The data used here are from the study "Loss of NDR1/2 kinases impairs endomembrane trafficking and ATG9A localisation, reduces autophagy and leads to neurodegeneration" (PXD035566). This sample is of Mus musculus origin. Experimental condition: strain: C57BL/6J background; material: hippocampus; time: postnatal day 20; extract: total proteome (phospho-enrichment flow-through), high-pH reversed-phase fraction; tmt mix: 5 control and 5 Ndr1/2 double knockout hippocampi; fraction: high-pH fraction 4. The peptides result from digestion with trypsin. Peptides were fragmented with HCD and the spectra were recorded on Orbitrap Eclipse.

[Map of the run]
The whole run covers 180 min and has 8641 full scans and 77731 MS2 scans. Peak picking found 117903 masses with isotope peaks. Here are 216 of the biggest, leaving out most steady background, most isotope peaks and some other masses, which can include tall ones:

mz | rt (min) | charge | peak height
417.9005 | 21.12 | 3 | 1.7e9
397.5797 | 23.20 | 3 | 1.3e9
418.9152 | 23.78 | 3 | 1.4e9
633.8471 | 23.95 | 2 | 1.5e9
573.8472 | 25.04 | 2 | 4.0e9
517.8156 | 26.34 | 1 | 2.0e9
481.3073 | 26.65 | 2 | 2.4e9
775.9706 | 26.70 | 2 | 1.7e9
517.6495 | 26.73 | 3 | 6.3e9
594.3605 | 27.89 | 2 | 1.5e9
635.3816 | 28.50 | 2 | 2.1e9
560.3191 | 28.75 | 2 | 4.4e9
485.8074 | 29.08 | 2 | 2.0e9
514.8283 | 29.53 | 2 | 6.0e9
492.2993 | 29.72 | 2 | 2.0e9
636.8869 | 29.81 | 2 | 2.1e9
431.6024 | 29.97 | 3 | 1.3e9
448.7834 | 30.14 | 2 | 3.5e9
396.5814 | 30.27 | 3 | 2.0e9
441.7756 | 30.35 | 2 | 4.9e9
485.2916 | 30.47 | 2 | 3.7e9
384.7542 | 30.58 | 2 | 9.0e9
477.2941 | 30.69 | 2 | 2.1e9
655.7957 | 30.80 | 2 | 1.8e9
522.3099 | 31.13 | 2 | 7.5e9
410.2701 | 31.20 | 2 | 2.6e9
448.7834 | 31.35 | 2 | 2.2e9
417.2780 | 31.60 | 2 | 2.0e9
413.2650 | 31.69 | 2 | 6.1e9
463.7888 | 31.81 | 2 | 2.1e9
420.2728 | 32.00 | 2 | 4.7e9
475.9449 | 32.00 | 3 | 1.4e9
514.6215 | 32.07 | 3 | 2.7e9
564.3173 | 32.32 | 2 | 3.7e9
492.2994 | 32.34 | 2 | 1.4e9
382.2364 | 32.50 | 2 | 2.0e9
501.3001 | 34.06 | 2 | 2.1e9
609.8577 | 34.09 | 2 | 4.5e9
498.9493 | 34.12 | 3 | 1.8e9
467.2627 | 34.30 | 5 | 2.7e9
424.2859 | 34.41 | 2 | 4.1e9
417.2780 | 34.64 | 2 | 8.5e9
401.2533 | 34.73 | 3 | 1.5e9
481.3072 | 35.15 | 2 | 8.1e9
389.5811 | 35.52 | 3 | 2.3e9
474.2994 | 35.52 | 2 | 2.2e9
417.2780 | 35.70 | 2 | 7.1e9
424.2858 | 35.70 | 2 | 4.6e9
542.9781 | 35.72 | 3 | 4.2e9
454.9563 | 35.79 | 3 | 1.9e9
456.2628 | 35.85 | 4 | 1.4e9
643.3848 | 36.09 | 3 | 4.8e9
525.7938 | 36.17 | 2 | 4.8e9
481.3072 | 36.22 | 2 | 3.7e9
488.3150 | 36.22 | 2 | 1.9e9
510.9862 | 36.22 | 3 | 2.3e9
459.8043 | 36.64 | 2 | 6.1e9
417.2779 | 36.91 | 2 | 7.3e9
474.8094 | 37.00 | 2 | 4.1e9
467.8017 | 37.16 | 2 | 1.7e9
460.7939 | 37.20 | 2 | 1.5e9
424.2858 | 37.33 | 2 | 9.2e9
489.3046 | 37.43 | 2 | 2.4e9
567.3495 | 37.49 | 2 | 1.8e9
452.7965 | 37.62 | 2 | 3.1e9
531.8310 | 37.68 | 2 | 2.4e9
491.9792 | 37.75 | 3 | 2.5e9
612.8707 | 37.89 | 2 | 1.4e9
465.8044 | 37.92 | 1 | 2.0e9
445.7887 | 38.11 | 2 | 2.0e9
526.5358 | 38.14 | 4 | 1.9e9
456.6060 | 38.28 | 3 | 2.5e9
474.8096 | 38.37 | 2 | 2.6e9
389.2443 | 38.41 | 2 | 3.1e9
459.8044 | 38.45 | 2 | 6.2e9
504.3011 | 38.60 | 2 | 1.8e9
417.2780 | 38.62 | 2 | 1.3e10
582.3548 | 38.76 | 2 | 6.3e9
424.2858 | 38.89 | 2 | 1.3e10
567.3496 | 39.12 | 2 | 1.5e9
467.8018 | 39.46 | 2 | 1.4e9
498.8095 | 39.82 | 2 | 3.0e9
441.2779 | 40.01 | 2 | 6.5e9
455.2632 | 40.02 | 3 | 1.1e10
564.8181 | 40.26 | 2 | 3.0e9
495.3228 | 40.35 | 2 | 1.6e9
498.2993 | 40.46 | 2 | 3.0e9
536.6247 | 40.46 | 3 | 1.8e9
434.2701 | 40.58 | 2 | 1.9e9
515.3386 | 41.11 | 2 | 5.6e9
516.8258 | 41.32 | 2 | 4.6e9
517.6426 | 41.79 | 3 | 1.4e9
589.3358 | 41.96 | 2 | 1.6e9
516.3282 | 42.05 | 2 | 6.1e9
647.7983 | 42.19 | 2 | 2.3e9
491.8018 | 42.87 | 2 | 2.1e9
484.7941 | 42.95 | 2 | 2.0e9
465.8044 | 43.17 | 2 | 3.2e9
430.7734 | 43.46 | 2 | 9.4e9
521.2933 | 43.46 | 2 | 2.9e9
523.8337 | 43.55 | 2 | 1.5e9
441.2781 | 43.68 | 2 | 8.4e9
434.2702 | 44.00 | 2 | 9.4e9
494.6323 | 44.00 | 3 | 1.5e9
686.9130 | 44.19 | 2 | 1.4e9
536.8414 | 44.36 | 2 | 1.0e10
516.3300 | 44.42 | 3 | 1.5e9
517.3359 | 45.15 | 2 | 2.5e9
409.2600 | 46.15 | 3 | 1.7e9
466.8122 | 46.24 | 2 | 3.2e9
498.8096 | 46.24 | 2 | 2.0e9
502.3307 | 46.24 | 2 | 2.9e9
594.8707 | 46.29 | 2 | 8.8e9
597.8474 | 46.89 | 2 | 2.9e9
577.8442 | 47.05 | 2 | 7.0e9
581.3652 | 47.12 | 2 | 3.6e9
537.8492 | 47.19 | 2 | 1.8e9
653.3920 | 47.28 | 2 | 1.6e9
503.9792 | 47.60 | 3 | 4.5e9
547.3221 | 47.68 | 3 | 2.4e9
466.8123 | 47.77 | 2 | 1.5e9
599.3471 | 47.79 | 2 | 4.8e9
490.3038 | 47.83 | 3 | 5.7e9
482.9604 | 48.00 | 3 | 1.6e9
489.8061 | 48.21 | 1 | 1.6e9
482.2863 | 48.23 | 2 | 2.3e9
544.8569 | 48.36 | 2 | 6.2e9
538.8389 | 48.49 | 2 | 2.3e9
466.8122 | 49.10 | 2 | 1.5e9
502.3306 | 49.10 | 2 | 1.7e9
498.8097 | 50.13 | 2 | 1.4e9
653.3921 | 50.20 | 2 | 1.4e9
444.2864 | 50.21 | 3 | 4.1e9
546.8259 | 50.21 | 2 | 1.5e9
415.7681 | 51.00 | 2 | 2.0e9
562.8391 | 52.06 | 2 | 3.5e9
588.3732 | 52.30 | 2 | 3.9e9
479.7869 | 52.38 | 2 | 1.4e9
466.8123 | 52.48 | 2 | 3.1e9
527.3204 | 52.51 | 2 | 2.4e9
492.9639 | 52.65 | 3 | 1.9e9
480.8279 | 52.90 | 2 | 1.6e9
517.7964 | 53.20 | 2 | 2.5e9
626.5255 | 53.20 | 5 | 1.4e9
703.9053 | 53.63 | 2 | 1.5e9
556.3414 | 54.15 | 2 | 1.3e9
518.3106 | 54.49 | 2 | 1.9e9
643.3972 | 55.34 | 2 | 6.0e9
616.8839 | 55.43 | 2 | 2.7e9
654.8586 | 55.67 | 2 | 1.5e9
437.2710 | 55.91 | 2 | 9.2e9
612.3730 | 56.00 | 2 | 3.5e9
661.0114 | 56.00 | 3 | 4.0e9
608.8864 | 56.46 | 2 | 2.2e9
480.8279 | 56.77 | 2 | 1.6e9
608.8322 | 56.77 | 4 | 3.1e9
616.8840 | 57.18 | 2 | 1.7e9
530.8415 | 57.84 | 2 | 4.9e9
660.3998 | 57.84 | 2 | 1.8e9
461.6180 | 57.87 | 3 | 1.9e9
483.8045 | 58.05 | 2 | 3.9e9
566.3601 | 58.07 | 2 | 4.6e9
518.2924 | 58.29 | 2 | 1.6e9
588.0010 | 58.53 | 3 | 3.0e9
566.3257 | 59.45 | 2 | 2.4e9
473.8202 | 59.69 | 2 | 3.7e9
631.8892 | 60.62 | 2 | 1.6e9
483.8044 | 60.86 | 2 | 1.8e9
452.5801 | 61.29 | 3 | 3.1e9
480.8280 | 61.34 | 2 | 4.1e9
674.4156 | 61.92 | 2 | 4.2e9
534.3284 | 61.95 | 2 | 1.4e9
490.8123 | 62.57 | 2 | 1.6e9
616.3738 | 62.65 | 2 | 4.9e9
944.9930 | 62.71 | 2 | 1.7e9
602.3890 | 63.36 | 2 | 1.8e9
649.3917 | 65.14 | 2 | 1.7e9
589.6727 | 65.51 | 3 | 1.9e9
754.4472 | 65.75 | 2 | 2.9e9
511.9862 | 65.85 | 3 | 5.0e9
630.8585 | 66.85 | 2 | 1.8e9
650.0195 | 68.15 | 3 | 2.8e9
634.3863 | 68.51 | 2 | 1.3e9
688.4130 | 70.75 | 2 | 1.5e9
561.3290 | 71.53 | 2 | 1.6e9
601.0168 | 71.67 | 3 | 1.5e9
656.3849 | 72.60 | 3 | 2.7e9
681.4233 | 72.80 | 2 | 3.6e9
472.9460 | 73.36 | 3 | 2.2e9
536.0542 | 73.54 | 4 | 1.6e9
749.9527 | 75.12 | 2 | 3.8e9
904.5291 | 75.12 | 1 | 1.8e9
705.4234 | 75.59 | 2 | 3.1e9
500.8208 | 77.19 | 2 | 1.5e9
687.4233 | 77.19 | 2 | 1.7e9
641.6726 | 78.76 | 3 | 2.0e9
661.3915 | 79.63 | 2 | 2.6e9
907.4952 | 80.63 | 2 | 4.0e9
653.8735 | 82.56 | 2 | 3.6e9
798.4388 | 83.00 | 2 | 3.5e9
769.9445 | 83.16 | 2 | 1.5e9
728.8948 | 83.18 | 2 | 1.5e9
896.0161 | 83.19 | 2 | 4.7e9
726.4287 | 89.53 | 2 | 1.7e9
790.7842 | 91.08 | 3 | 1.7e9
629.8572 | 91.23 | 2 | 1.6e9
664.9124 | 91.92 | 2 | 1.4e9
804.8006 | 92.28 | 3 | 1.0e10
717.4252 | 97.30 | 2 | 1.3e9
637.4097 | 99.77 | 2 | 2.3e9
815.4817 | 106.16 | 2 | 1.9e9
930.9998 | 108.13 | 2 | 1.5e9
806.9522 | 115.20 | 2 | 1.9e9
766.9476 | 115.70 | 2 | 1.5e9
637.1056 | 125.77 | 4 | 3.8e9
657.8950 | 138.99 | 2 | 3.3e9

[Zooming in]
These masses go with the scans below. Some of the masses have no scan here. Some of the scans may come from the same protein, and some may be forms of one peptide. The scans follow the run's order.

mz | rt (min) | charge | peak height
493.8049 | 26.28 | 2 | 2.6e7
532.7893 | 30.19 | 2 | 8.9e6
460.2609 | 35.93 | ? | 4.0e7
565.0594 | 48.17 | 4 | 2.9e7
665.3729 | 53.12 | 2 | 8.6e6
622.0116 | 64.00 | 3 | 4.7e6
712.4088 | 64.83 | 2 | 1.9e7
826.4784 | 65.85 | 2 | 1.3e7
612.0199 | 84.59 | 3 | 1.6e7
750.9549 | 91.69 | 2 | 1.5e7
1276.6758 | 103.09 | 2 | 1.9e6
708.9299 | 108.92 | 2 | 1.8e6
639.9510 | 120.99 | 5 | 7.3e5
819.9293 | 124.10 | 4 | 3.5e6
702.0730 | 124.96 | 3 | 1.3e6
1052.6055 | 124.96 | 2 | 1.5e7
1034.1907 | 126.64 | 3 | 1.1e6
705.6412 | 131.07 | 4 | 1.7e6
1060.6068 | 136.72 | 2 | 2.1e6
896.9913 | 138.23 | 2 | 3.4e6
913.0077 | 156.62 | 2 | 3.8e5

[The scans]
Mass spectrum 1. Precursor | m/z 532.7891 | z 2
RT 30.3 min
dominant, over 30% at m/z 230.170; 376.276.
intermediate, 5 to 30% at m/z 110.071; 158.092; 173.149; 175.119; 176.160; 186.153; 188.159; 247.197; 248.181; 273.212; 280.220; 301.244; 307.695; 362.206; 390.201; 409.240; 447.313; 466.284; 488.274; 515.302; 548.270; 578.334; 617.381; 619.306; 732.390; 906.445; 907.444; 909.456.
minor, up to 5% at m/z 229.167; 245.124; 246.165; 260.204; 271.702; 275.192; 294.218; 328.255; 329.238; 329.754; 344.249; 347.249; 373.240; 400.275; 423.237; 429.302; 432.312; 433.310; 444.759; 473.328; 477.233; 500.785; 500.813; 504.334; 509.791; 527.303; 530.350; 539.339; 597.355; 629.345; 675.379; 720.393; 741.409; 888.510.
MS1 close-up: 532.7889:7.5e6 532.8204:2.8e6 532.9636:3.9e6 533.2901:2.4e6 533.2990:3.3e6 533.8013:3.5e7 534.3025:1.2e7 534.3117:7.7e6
Peptide candidates:
- (+229.16)-C(+57.02)SAALASR: secure
Protein: Vitamin K epoxide reductase complex subunit 1-like protein 1 (Vkorc1l1, Q6TEK5)
Annotated peaks:
| m/z | ion |
|---|---|
| 158.092 | y1-NH3 |
| 175.119 | y1 |
| 230.170 | tag ion |
| 245.124 | y2-NH3 |
| 362.206 | a1 |
| 390.201 | b1 |
| 477.233 | b2 |
| 548.270 | b3 |
| 619.306 | b4 |
| 675.379 | y7 |
| 732.390 | b5 |

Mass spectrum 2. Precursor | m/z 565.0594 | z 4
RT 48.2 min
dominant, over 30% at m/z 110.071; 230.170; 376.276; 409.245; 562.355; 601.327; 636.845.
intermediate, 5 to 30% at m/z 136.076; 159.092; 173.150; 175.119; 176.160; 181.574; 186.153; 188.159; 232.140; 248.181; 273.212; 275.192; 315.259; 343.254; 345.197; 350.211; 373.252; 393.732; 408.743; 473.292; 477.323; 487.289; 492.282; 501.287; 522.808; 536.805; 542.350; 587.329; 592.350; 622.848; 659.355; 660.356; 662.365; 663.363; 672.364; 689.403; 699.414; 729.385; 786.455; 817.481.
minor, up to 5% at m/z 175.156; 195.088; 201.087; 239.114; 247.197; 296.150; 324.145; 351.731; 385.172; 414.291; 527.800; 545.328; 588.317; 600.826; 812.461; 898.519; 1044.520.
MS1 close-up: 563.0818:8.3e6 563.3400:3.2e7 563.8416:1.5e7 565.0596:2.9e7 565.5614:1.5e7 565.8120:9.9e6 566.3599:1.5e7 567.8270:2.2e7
Peptide candidates:
- (+229.16)-DK(+229.16)DPSAEAANTHWK(+229.16): secure
Protein: Rab3 GTPase-activating protein non-catalytic subunit (Rab3gap2, Q8BMG7)
Annotated peaks:
| m/z | ion |
|---|---|
| 110.071 | imm H |
| 159.092 | imm W |
| 201.087 | int AE |
| 230.170 | tag ion |
| 239.114 | int TH |
| 296.150 | int HW-CO |
| 324.145 | int HW |
| 345.197 | b1 |
| 350.211 | y3^2 |
| 351.731 | b2^2 |
| 376.276 | y1 |
| 385.172 | int PSAE |
| 409.245 | b3^2 |
| 473.292 | int K(+229.16)D |
| 492.282 | b5-H2O^2 |
| 501.287 | b5^2 |
| 527.800 | b6-H2O^2 |
| 536.805 | b6^2 |
| 545.328 | y2-NH3 |
| 562.355 | y2 |
| 601.327 | b7^2 |
| 636.845 | b8^2 |
| 663.363 | b9-H2O^2 |
| 672.364 | b9^2 |
| 699.414 | y3 |
| 729.385 | b10^2 |
| 817.481 | b3 |

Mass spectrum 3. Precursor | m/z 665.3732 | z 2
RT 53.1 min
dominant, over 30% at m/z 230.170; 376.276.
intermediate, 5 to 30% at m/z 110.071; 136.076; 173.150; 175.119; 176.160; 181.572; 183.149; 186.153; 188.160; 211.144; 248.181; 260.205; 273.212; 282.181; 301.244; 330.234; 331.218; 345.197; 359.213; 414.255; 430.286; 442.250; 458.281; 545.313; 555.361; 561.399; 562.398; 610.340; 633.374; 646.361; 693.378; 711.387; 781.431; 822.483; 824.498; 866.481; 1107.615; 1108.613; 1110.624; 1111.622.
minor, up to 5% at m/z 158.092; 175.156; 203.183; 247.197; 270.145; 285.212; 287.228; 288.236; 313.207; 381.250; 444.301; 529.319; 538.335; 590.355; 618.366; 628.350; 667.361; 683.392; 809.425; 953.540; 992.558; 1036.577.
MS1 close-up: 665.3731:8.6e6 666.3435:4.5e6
Peptide candidates:
- (+229.16)-M(+15.99)EPATPLAVR: probable
Protein: Rab3 GTPase-activating protein non-catalytic subunit (Rab3gap2, Q8BMG7)
Annotated peaks:
| m/z | ion |
|---|---|
| 158.092 | y1-NH3 |
| 175.119 | y1 |
| 230.170 | tag ion |
| 442.250 | b2-CH4SO |
| 538.335 | y5-NH3 |
| 555.361 | y5 |
| 610.340 | b4-CH4SO |
| 633.374 | prec-CH4SO^2 |
| 711.387 | b5-CH4SO |
| 824.498 | y8 |
| 953.540 | y9 |
| 992.558 | b8-CH4SO |

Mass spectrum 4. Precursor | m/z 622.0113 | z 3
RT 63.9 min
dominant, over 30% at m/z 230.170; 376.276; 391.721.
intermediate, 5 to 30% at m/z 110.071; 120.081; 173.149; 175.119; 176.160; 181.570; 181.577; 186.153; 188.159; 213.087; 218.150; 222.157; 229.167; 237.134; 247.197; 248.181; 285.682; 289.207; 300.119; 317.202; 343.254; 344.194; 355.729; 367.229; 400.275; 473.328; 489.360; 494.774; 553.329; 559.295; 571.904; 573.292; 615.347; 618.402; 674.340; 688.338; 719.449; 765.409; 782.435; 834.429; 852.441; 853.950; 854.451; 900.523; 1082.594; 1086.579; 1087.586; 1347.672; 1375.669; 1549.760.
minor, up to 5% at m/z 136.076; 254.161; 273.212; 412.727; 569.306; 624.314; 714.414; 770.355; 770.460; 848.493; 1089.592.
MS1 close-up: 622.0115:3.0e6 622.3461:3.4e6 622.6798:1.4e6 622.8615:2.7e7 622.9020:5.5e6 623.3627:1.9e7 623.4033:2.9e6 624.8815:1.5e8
Peptide candidates:
- (+229.16)-SPRPDSFETEIK(+229.16): secure
Protein: Rab3 GTPase-activating protein non-catalytic subunit (Rab3gap2, Q8BMG7)
Annotated peaks:
| m/z | ion |
|---|---|
| 120.081 | imm F |
| 230.170 | tag ion |
| 285.682 | b3^2 |
| 289.207 | a1 |
| 300.119 | int PDS |
| 317.202 | b1 |
| 376.276 | y1 |
| 391.721 | b5^2 |
| 489.360 | y2 |
| 553.329 | b3-NH3 |
| 573.292 | b8^2 |
| 618.402 | y3 |
| 688.338 | b10^2 |
| 719.449 | y4 |
| 765.409 | b5-NH3 |
| 782.435 | b5 |
| 848.493 | y5 |
| 852.441 | b6-NH3 |
| 1082.594 | y7 |
| 1347.672 | a10 |
| 1375.669 | b10 |

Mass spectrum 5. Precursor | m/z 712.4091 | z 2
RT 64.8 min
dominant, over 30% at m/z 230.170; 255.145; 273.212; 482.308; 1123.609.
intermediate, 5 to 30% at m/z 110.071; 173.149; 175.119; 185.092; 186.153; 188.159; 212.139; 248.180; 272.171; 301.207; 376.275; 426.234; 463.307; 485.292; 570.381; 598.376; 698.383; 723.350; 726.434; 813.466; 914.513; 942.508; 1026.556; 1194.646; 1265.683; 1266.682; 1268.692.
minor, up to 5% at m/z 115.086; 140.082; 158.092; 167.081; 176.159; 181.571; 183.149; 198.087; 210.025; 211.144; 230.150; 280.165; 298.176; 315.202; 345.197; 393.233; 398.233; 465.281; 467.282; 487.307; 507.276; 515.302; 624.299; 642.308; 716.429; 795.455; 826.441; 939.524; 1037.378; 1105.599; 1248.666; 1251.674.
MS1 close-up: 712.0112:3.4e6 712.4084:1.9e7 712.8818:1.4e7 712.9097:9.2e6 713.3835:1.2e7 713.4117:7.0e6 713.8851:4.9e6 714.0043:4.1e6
Peptide candidates:
- (+229.16)-APSLQSEPLPR: secure
Protein: Rab3 GTPase-activating protein non-catalytic subunit (Rab3gap2, Q8BMG7)
Annotated peaks:
| m/z | ion |
|---|---|
| 158.092 | y1-NH3 |
| 167.081 | int PS-H2O |
| 175.119 | y1 |
| 183.149 | int PL-CO |
| 185.092 | int PS |
| 211.144 | int PL |
| 230.170 | tag ion |
| 255.145 | y2-NH3 |
| 272.171 | y2 |
| 273.212 | a1 |
| 280.165 | int PSL-H2O |
| 298.176 | int PSL |
| 301.207 | b1 |
| 426.234 | int PSLQ |
| 465.281 | y4-NH3 |
| 467.282 | b3-H2O |
| 482.308 | y4 |
| 485.292 | b3 |
| 570.381 | a4 |
| 598.376 | b4 |
| 642.308 | int PSLQSE |
| 698.383 | y6 |
| 726.434 | b5 |
| 795.455 | b6-H2O |
| 813.466 | b6 |
| 826.441 | y7 |
| 914.513 | a7 |
| 939.524 | y8 |
| 942.508 | b7 |
| 1026.556 | y9 |
| 1105.599 | y10-H2O |
| 1123.609 | y10 |

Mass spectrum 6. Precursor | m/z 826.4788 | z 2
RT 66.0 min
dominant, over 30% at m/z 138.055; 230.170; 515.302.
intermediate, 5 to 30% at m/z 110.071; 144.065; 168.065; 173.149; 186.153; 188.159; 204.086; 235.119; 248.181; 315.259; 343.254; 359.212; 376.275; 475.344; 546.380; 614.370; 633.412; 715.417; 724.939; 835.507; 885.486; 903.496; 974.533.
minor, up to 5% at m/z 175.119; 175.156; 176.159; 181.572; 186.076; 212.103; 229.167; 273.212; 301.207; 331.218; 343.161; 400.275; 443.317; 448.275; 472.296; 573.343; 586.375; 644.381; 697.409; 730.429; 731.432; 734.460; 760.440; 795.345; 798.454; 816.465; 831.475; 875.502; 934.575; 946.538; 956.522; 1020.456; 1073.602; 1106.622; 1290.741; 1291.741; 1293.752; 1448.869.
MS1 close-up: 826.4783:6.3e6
Peptide candidates: no confident match

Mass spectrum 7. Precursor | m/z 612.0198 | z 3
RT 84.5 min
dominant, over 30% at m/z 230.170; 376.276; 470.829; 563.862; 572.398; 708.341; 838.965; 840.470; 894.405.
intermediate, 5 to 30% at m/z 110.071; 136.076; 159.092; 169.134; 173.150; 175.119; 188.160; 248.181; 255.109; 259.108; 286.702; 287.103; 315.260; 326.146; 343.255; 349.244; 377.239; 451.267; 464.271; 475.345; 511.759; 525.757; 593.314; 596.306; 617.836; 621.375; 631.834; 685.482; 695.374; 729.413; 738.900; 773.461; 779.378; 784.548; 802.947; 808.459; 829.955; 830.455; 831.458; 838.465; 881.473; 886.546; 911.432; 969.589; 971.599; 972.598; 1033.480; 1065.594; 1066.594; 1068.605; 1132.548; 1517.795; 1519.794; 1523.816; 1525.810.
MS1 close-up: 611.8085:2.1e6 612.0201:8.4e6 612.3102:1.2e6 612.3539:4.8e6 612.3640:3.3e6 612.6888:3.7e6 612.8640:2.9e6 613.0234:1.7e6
Peptide candidates:
- (+229.16)-FSEDADRVLPVK(+229.16): secure
Protein: Rab3 GTPase-activating protein non-catalytic subunit (Rab3gap2, Q8BMG7)
Annotated peaks:
| m/z | ion |
|---|---|
| 230.170 | tag ion |
| 286.702 | y3^2 |
| 349.244 | a1 |
| 376.276 | y1 |
| 377.239 | b1 |
| 464.271 | b2 |
| 470.829 | y6^2 |
| 475.345 | y2 |
| 525.757 | b7^2 |
| 563.862 | y8^2 |
| 572.398 | y3 |
| 593.314 | b3 |
| 621.375 | y9^2 |
| 631.834 | b9^2 |
| 685.482 | y4 |
| 708.341 | b4 |
| 729.413 | y11^2 |
| 779.378 | b5 |
| 784.548 | y5 |
| 894.405 | b6 |
| 1033.480 | b7-NH3 |
| 1132.548 | b8-NH3 |
Likely also present: (+229.16)-IITSELYR, charge 2, m/z 612.36; its peaks: y1 175.119, y3 451.267, b5 773.461, y7 881.473, b6 886.546

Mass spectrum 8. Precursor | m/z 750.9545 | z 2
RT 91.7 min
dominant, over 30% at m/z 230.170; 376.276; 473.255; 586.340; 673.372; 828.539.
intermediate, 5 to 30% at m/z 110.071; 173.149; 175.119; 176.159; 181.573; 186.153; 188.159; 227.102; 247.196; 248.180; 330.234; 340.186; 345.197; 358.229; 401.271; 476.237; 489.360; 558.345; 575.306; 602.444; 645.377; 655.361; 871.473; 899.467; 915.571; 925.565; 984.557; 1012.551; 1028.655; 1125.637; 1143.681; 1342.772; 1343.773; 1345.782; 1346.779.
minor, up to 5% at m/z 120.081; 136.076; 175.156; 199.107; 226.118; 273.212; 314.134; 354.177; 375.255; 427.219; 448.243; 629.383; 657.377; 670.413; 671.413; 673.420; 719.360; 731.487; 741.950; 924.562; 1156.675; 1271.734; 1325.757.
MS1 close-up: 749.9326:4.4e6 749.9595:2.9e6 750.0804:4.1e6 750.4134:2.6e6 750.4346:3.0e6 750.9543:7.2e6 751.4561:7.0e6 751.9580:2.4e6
Peptide candidates:
- (+229.16)-QDLSPELLK(+229.16): secure
Protein: Rab3 GTPase-activating protein non-catalytic subunit (Rab3gap2, Q8BMG7)
Annotated peaks:
| m/z | ion |
|---|---|
| 199.107 | int PE-CO |
| 227.102 | int PE |
| 230.170 | tag ion |
| 314.134 | int SPE |
| 330.234 | a1 |
| 340.186 | int PEL |
| 358.229 | b1 |
| 376.276 | y1 |
| 427.219 | int LSPE |
| 473.255 | b2 |
| 489.360 | y2 |
| 558.345 | a3 |
| 586.340 | b3 |
| 602.444 | y3 |
| 645.377 | a4 |
| 655.361 | b4-H2O |
| 673.372 | b4 |
| 731.487 | y4 |
| 741.950 | prec-H2O^2 |
| 828.539 | y5 |
| 871.473 | a6 |
| 899.467 | b6 |
| 915.571 | y6 |
| 984.557 | a7 |
| 1012.551 | b7 |
| 1028.655 | y7 |
| 1125.637 | b8 |
| 1143.681 | y8 |

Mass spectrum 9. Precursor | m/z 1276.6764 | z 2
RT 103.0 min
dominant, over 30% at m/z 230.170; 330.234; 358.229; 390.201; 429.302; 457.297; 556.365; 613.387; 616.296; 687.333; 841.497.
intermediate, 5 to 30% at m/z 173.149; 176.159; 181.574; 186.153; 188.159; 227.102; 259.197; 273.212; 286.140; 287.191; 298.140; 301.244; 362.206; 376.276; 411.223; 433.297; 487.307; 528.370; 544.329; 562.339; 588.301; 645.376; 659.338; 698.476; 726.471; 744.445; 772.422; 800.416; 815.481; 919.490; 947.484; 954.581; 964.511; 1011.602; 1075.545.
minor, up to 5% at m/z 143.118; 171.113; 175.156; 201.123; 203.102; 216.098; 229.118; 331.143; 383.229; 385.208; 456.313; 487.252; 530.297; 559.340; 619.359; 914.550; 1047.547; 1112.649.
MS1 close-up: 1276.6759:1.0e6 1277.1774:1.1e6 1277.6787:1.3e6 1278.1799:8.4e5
Peptide candidates:
- (+229.16)-GAVVGIDLGTTNSC(+57.02)VAVM(+15.99)EGK(+229.16): secure
Protein: Stress-70 protein, mitochondrial (Hspa9, P38647)
Annotated peaks:
| m/z | ion |
|---|---|
| 143.118 | int AV-CO |
| 171.113 | int AV |
| 201.123 | int ID-CO |
| 203.102 | int TT |
| 216.098 | int TN |
| 229.118 | int ID |
| 230.170 | tag ion |
| 259.197 | a1 |
| 286.140 | int GID |
| 287.191 | b1 |
| 330.234 | a2 |
| 331.143 | int C(+57.02)VA |
| 358.229 | b2 |
| 376.276 | y1 |
| 385.208 | int VGID |
| 429.302 | a3 |
| 433.297 | y2 |
| 457.297 | b3 |
| 528.370 | a4 |
| 544.329 | y3-H2O |
| 556.365 | b4 |
| 562.339 | y3 |
| 613.387 | b5 |
| 645.376 | y4-CH4SO |
| 698.476 | a6 |
| 726.471 | b6 |
| 744.445 | y5-CH4SO |
| 815.481 | y6-CH4SO |
| 841.497 | b7 |
| 914.550 | y7-CH4SO |
| 954.581 | b8 |
| 1011.602 | b9 |
| 1112.649 | b10 |

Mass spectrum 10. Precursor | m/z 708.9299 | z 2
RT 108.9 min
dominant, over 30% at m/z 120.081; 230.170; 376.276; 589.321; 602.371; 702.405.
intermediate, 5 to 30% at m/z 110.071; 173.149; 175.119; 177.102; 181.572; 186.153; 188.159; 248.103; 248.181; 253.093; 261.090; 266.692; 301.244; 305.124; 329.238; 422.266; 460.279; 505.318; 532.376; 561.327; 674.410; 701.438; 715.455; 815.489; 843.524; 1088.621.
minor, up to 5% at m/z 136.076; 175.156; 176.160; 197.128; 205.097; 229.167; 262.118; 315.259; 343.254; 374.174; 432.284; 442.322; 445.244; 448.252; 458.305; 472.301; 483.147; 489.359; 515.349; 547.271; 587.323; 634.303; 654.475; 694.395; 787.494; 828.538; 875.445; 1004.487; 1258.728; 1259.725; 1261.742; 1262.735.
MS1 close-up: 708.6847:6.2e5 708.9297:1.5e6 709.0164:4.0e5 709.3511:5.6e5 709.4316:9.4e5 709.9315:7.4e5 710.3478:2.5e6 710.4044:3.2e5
Peptide candidates:
- (+229.16)-VMELLPEK(+229.16): secure
Protein: Rab3 GTPase-activating protein non-catalytic subunit (Rab3gap2, Q8BMG7)
Annotated peaks:
| m/z | ion |
|---|---|
| 230.170 | tag ion |
| 261.090 | int ME |
| 301.244 | a1 |
| 329.238 | b1 |
| 374.174 | int MEL |
| 376.276 | y1 |
| 432.284 | a2 |
| 460.279 | b2 |
| 505.318 | y2 |
| 561.327 | a3 |
| 589.321 | b3 |
| 602.371 | y3 |
| 674.410 | a4 |
| 702.405 | b4 |
| 715.455 | y4 |
| 787.494 | a5 |
| 815.489 | b5 |
| 828.538 | y5 |
| 1088.621 | y7 |

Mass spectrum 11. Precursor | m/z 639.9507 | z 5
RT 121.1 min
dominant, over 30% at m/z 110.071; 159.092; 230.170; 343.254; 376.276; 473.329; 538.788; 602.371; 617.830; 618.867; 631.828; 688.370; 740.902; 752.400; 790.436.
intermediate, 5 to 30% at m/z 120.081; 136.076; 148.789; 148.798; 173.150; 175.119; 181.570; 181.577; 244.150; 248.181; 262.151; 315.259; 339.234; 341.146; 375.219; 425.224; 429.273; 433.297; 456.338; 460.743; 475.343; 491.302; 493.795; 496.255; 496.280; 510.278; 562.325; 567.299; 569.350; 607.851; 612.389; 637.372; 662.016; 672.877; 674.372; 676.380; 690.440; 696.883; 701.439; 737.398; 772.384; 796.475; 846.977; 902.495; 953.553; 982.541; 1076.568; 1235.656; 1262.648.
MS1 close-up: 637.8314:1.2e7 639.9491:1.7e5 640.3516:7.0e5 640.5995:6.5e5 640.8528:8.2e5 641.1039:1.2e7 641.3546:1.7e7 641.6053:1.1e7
Peptide candidates:
- (+229.16)-GYRDAQVGWIQIVEDLHERVPEK(+229.16): secure
Protein: Rab3 GTPase-activating protein non-catalytic subunit (Rab3gap2, Q8BMG7)
Annotated peaks:
| m/z | ion |
|---|---|
| 110.071 | imm H |
| 136.076 | imm Y |
| 159.092 | imm W |
| 230.170 | tag ion |
| 375.219 | y7^3 |
| 376.276 | y1 |
| 429.273 | y5^2 |
| 460.743 | b6^2 |
| 493.795 | y6^2 |
| 510.278 | b7^2 |
| 538.788 | b8^2 |
| 562.325 | y7^2 |
| 602.371 | y3 |
| 618.867 | y8^2 |
| 631.828 | b9^2 |
| 676.380 | y9^2 |
| 688.370 | b10^2 |
| 701.439 | y4 |
| 740.902 | y10^2 |
| 752.400 | b11^2 |
| 790.436 | y11^2 |
| 846.977 | y12^2 |
| 902.495 | y13-NH3^2 |
| 1076.568 | b8 |
| 1262.648 | b9 |

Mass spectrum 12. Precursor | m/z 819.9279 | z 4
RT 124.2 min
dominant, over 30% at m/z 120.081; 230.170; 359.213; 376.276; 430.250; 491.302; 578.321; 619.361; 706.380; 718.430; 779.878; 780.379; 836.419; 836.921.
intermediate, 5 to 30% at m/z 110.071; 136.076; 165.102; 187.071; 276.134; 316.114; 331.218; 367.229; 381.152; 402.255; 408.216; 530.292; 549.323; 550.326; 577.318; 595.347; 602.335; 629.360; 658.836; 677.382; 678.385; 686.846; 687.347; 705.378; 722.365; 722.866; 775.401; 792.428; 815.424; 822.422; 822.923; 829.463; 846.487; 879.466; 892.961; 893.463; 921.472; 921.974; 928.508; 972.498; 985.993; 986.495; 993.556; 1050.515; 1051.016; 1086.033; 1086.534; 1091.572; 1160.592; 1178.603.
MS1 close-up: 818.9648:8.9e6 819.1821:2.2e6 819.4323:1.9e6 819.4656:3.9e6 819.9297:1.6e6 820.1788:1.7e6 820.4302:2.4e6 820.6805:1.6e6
Peptide candidates:
- (+229.16)-HYVGELYSHGADLLGEEAIFQVQDK(+229.16): secure
Protein: Rab3 GTPase-activating protein non-catalytic subunit (Rab3gap2, Q8BMG7)
Annotated peaks:
| m/z | ion |
|---|---|
| 110.071 | imm H |
| 120.081 | imm F |
| 136.076 | imm Y |
| 187.071 | int GE |
| 230.170 | tag ion |
| 276.134 | int FQ |
| 316.114 | int GEE |
| 367.229 | b1 |
| 376.276 | y1 |
| 381.152 | int HGAD |
| 408.216 | b5^2 |
| 491.302 | y2 |
| 530.292 | b2 |
| 602.335 | y3-NH3 |
| 619.361 | y3 |
| 629.360 | b3 |
| 686.846 | b10^2 |
| 687.347 | b10^2 13C |
| 718.430 | y4 |
| 722.365 | b11^2 |
| 722.866 | b11^2 13C |
| 779.878 | b12^2 |
| 780.379 | b12^2 13C |
| 815.424 | b5 |
| 829.463 | y5-NH3 |
| 836.419 | b13^2 |
| 836.921 | b13^2 13C |
| 846.487 | y5 |
| 892.961 | b14^2 |
| 893.463 | b14^2 13C |
| 921.472 | b15^2 |
| 921.974 | b15^2 13C |
| 928.508 | b6 |
| 985.993 | b16^2 |
| 986.495 | b16^2 13C |
| 993.556 | y6 |
| 1050.515 | b17^2 |
| 1051.016 | b17^2 13C |
| 1086.033 | b18^2 |
| 1091.572 | b7 |
| 1160.592 | b8-H2O |
| 1178.603 | b8 |

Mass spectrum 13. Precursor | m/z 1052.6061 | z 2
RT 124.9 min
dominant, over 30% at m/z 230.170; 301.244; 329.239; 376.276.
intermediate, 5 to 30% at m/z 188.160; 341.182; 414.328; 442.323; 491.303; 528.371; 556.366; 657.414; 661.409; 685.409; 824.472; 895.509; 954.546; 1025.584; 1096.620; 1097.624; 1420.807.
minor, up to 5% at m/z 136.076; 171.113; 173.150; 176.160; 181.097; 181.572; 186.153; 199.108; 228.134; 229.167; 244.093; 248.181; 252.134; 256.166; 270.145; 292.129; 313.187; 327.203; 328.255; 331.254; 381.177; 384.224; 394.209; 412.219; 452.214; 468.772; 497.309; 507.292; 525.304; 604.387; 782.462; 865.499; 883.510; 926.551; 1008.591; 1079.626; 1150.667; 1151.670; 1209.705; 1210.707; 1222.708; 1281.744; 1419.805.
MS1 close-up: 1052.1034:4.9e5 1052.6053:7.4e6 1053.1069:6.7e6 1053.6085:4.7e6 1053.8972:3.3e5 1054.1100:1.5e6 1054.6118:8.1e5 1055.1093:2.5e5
Peptide candidates:
- (+229.16)-VINEPTAAALAYGLDK(+229.16): secure
Protein: Stress-70 protein, mitochondrial (Hspa9, P38647)
Annotated peaks:
| m/z | ion |
|---|---|
| 136.076 | imm Y |
| 171.113 | int GL |
| 181.097 | int PT-H2O |
| 199.108 | int PT |
| 228.134 | int IN |
| 230.170 | tag ion |
| 244.093 | int NE |
| 252.134 | int PTA-H2O |
| 256.166 | int AAL |
| 270.145 | int PTA |
| 292.129 | int AYG |
| 301.244 | a1 |
| 327.203 | int AAAL |
| 329.239 | b1 |
| 341.182 | int PTAA |
| 376.276 | y1 |
| 412.219 | int PTAAA |
| 414.328 | a2 |
| 442.323 | b2 |
| 491.303 | y2 |
| 525.304 | int PTAAAL |
| 528.371 | a3 |
| 556.366 | b3 |
| 604.387 | y3 |
| 657.414 | a4 |
| 661.409 | y4 |
| 685.409 | b4 |
| 782.462 | b5 |
| 824.472 | y5 |
| 865.499 | b6-H2O |
| 883.510 | b6 |
| 895.509 | y6 |
| 926.551 | a7 |
| 954.546 | b7 |
| 1008.591 | y7 |
| 1025.584 | b8 |
| 1079.626 | y8 |
| 1096.620 | b9 |
| 1097.624 | b9 13C |
| 1150.667 | y9 |
| 1151.670 | y9 13C |
| 1209.705 | b10 |
| 1210.707 | b10 13C |
| 1419.805 | y12 |

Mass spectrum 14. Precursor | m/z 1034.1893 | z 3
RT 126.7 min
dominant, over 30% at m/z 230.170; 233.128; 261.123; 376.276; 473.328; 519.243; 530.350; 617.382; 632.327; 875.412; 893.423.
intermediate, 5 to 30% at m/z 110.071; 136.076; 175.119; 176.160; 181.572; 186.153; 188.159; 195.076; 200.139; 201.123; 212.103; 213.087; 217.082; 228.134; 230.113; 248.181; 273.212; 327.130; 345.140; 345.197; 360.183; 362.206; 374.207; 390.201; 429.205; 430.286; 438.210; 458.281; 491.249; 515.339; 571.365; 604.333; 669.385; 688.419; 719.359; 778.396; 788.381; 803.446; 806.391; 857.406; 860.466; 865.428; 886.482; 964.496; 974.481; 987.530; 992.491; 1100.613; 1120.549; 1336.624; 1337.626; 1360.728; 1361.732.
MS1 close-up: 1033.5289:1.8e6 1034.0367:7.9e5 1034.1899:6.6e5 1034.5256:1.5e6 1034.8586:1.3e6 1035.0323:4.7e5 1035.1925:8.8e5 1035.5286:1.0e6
Peptide candidates:
- (+229.16)-C(+57.02)ELSSSVQTDINLPYLTM(+15.99)DASGPK(+229.16): secure
Protein: Stress-70 protein, mitochondrial (Hspa9, P38647)
Annotated peaks:
| m/z | ion |
|---|---|
| 136.076 | imm Y |
| 200.139 | int VQ-CO |
| 201.123 | int LS |
| 212.103 | int QT-H2O |
| 217.082 | int TD |
| 228.134 | int VQ |
| 230.113 | int QT |
| 230.170 | tag ion |
| 233.128 | int PY-CO |
| 261.123 | int PY |
| 327.130 | int QTD-H2O |
| 345.140 | int QTD |
| 362.206 | a1 |
| 374.207 | int LPY |
| 376.276 | y1 |
| 390.201 | b1 |
| 473.328 | y2 |
| 491.249 | a2 |
| 519.243 | b2 |
| 530.350 | y3 |
| 604.333 | a3 |
| 617.382 | y4 |
| 632.327 | b3 |
| 688.419 | y5 |
| 719.359 | b4 |
| 778.396 | a5 |
| 788.381 | b5-H2O |
| 803.446 | y6 |
| 806.391 | b5 |
| 865.428 | a6 |
| 875.412 | b6-H2O |
| 886.482 | y7-CH4SO |
| 893.423 | b6 |
| 964.496 | a7 |
| 974.481 | b7-H2O |
| 987.530 | y8-CH4SO |
| 992.491 | b7 |
| 1100.613 | y9-CH4SO |
| 1120.549 | b8 |
| 1336.624 | b10 |
| 1337.626 | b10 13C |
| 1360.728 | y11-CH4SO |
| 1361.732 | y11-CH4SO 13C |

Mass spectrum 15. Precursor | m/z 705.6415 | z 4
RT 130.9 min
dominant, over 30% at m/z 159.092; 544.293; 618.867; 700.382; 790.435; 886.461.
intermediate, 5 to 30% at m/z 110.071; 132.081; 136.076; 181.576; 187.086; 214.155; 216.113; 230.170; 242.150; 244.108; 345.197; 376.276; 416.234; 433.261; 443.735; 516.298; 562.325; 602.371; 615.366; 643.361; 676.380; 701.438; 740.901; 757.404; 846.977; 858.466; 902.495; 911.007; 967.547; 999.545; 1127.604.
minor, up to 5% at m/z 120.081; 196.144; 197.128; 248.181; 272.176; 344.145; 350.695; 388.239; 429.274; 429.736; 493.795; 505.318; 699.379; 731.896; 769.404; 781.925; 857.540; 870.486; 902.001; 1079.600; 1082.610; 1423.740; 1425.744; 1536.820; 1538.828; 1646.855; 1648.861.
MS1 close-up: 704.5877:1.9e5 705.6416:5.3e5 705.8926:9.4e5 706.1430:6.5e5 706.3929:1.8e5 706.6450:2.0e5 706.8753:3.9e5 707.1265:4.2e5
Against scan 11, this peptide measures about 376.18 Da lighter. Recurring here: scan 11's y5^2, y6^2, y7^2, y8^2, y9^2, y10^2, y11^2 and y12^2. Shifted by that mass: scan 11's b8 to 700.382 (b5 here), b9 to 886.461 (b6 here).
Peptide candidates:
- (+229.16)-DAQVGWIQIVEDLHERVPEK(+229.16): secure
Protein: Rab3 GTPase-activating protein non-catalytic subunit (Rab3gap2, Q8BMG7)
Annotated peaks:
| m/z | ion |
|---|---|
| 110.071 | imm H |
| 159.092 | imm W |
| 197.128 | int VP |
| 214.155 | int IQ-CO |
| 216.113 | int GW-CO |
| 230.170 | tag ion |
| 242.150 | int IQ |
| 244.108 | int GW |
| 344.145 | int VED |
| 345.197 | b1 |
| 376.276 | y1 |
| 388.239 | a2 |
| 416.234 | b2 |
| 429.274 | y5^2 |
| 493.795 | y6^2 |
| 505.318 | y2 |
| 516.298 | a3 |
| 544.293 | b3 |
| 562.325 | y7^2 |
| 602.371 | y3 |
| 615.366 | a4 |
| 618.867 | y8^2 |
| 643.361 | b4 |
| 676.380 | y9^2 |
| 700.382 | b5 |
| 701.438 | y4 |
| 731.896 | y10-H2O^2 |
| 740.901 | y10^2 |
| 781.925 | y11-NH3^2 |
| 790.435 | y11^2 |
| 846.977 | y12^2 |
| 857.540 | y5 |
| 858.466 | a6 |
| 886.461 | b6 |
| 902.001 | y13-H2O^2 |
| 902.495 | y13-NH3^2 |
| 911.007 | y13^2 |
| 967.547 | y14^2 |
| 999.545 | b7 |
| 1127.604 | b8 |

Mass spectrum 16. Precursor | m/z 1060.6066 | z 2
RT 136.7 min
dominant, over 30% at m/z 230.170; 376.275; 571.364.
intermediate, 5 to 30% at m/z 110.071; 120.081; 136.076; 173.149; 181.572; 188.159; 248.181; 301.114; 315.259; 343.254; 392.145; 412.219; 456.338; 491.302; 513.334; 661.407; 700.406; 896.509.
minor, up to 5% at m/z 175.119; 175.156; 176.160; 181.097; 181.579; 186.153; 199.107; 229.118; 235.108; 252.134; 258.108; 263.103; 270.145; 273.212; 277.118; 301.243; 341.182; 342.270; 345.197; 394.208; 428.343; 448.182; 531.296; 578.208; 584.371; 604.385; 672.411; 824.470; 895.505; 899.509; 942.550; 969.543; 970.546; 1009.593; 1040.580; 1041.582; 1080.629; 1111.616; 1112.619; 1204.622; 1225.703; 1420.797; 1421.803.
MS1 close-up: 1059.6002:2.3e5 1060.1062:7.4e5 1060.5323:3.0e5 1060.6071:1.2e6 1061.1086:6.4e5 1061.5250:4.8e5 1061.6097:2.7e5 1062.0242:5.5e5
Against scan 13, this peptide measures about 16.00 Da heavier. Recurring here: scan 13's y1, y2, y3, y4, y5 and y6. Shifted by that mass: scan 13's b6 to 899.509, b7 to 970.546, b8 to 1041.582, b9 to 1112.619, b10 to 1225.703.
Peptide candidates:
- (+229.16)-VINEP(+15.99)TAAALAYGLDK(+229.16): uncertain
- (+229.16)-VIENP(+15.99)TAAALAYGLDK(+229.16): outside chance
Protein: Stress-70 protein, mitochondrial (Hspa9, P38647), if the peptide is right
Annotated peaks (best match):
| m/z | ion |
|---|---|
| 136.076 | imm Y |
| 230.170 | tag ion |
| 301.243 | a1 |
| 376.275 | y1 |
| 491.302 | y2 |
| 604.385 | y3 |
| 661.407 | y4 |
| 824.470 | y5 |
| 895.505 | y6 |
| 899.509 | b6 |
| 942.550 | a7 |
| 970.546 | b7 |
| 1041.582 | b8 |
| 1112.619 | b9 |
| 1225.703 | b10 |

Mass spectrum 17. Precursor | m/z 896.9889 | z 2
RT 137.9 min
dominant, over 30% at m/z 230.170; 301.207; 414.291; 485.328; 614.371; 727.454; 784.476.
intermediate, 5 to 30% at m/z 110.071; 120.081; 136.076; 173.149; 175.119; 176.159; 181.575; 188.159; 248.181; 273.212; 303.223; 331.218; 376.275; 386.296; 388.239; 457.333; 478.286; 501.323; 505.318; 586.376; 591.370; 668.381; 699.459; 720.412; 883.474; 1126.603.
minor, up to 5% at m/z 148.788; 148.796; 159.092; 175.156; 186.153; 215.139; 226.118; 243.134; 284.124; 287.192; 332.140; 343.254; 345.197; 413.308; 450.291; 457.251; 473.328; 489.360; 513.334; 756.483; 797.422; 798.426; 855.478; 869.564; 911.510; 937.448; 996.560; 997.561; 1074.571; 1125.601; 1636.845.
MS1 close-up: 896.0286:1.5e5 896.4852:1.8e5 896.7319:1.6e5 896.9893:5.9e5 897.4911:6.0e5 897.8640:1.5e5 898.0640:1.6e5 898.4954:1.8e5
Peptide candidates:
- (+229.16)-TFLEYLEYEK(+229.16): secure
Protein: Rab3 GTPase-activating protein non-catalytic subunit (Rab3gap2, Q8BMG7)
Annotated peaks:
| m/z | ion |
|---|---|
| 120.081 | imm F |
| 136.076 | imm Y |
| 230.170 | tag ion |
| 303.223 | a1 |
| 331.218 | b1 |
| 376.275 | y1 |
| 450.291 | a2 |
| 478.286 | b2 |
| 505.318 | y2 |
| 591.370 | b3 |
| 668.381 | y3 |
| 720.412 | b4 |
| 797.422 | y4 |
| 855.478 | a5 |
| 883.474 | b5 |
| 996.560 | b6 |
| 997.561 | b6 13C |
| 1125.601 | b7 |

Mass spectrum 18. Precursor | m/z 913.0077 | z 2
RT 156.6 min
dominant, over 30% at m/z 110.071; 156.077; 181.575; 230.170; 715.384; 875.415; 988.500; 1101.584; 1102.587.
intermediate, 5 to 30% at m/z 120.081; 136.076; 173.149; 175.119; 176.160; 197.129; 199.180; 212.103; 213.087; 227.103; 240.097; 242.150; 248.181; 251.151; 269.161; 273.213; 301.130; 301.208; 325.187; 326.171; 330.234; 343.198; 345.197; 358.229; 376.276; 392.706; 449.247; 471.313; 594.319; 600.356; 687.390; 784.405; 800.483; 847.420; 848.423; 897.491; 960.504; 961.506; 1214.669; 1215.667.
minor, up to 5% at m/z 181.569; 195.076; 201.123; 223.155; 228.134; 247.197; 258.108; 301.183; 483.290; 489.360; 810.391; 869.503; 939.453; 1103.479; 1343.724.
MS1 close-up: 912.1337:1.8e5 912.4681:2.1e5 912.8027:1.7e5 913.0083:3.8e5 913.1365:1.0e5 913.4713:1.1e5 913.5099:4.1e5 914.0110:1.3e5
Peptide candidates:
- (+229.16)-QLEDC(+57.02)LILQTLLH: secure
Protein: Rab3 GTPase-activating protein non-catalytic subunit (Rab3gap2, Q8BMG7)
Annotated peaks:
| m/z | ion |
|---|---|
| 110.071 | imm H |
| 156.077 | y1 |
| 230.170 | tag ion |
| 242.150 | int LQ |
| 251.151 | y2-H2O |
| 269.161 | y2 |
| 325.187 | int LQT-H2O |
| 330.234 | a1 |
| 343.198 | int LQT |
| 358.229 | b1 |
| 471.313 | b2 |
| 483.290 | y4 |
| 600.356 | b3 |
| 687.390 | a4 |
| 715.384 | b4 |
| 847.420 | a5 |
| 848.423 | a5 13C |
| 875.415 | b5 |
| 960.504 | a6 |
| 988.500 | b6 |
| 1101.584 | b7 |
| 1102.587 | b7 13C |
| 1214.669 | b8 |
| 1215.667 | b8 13C |

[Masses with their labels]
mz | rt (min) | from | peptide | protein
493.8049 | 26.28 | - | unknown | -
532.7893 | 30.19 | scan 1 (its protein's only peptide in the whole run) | (+229.16)-C(+57.02)SAALASR | Vkorc1l1 (rests on one peptide)
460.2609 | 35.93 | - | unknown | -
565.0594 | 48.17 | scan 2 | (+229.16)-DK(+229.16)DPSAEAANTHWK(+229.16) | Rab3gap2
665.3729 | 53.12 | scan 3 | (+229.16)-M(+15.99)EPATPLAVR | Rab3gap2
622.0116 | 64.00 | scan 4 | (+229.16)-SPRPDSFETEIK(+229.16) | Rab3gap2
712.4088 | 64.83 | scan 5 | (+229.16)-APSLQSEPLPR | Rab3gap2
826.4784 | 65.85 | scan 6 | unknown | -
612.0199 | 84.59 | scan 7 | (+229.16)-FSEDADRVLPVK(+229.16) | Rab3gap2
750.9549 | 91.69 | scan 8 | (+229.16)-QDLSPELLK(+229.16) | Rab3gap2
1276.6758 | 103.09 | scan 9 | (+229.16)-GAVVGIDLGTTNSC(+57.02)VAVM(+15.99)EGK(+229.16) | Hspa9
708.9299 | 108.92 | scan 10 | (+229.16)-VMELLPEK(+229.16) | Rab3gap2
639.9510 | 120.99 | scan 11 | (+229.16)-GYRDAQVGWIQIVEDLHERVPEK(+229.16) | Rab3gap2
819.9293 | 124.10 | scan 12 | (+229.16)-HYVGELYSHGADLLGEEAIFQVQDK(+229.16) | Rab3gap2
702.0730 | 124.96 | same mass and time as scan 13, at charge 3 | (+229.16)-VINEPTAAALAYGLDK(+229.16) | Hspa9
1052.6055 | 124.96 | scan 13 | (+229.16)-VINEPTAAALAYGLDK(+229.16) | Hspa9
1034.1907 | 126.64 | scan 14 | (+229.16)-C(+57.02)ELSSSVQTDINLPYLTM(+15.99)DASGPK(+229.16) | Hspa9
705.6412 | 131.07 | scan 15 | (+229.16)-DAQVGWIQIVEDLHERVPEK(+229.16) | Rab3gap2
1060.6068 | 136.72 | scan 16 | (+229.16)-VINEP(+15.99)TAAALAYGLDK(+229.16) (uncertain) | Hspa9, if the peptide is right
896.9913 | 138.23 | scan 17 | (+229.16)-TFLEYLEYEK(+229.16) | Rab3gap2
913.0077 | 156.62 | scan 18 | (+229.16)-QLEDC(+57.02)LILQTLLH | Rab3gap2

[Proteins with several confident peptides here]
- Scans 2, 3, 4, 5, 7, 8, 10, 11, 12, 15, 17 and 18: 12 peptides of Rab3 GTPase-activating protein non-catalytic subunit (Rab3gap2, Q8BMG7). These scans cover residues 366-375, 422-444, 566-577, 698-719, 890-902, 912-922, 947-955, 1210-1223, 1248-1272 and 1339-1346 of its 1366 residues.
- Scans 9, 13 and 14: 3 peptides of Stress-70 protein, mitochondrial (Hspa9, P38647). These scans cover residues 53-73, 219-234 and 317-340 of its 679 residues. Scan 16 may belong here too.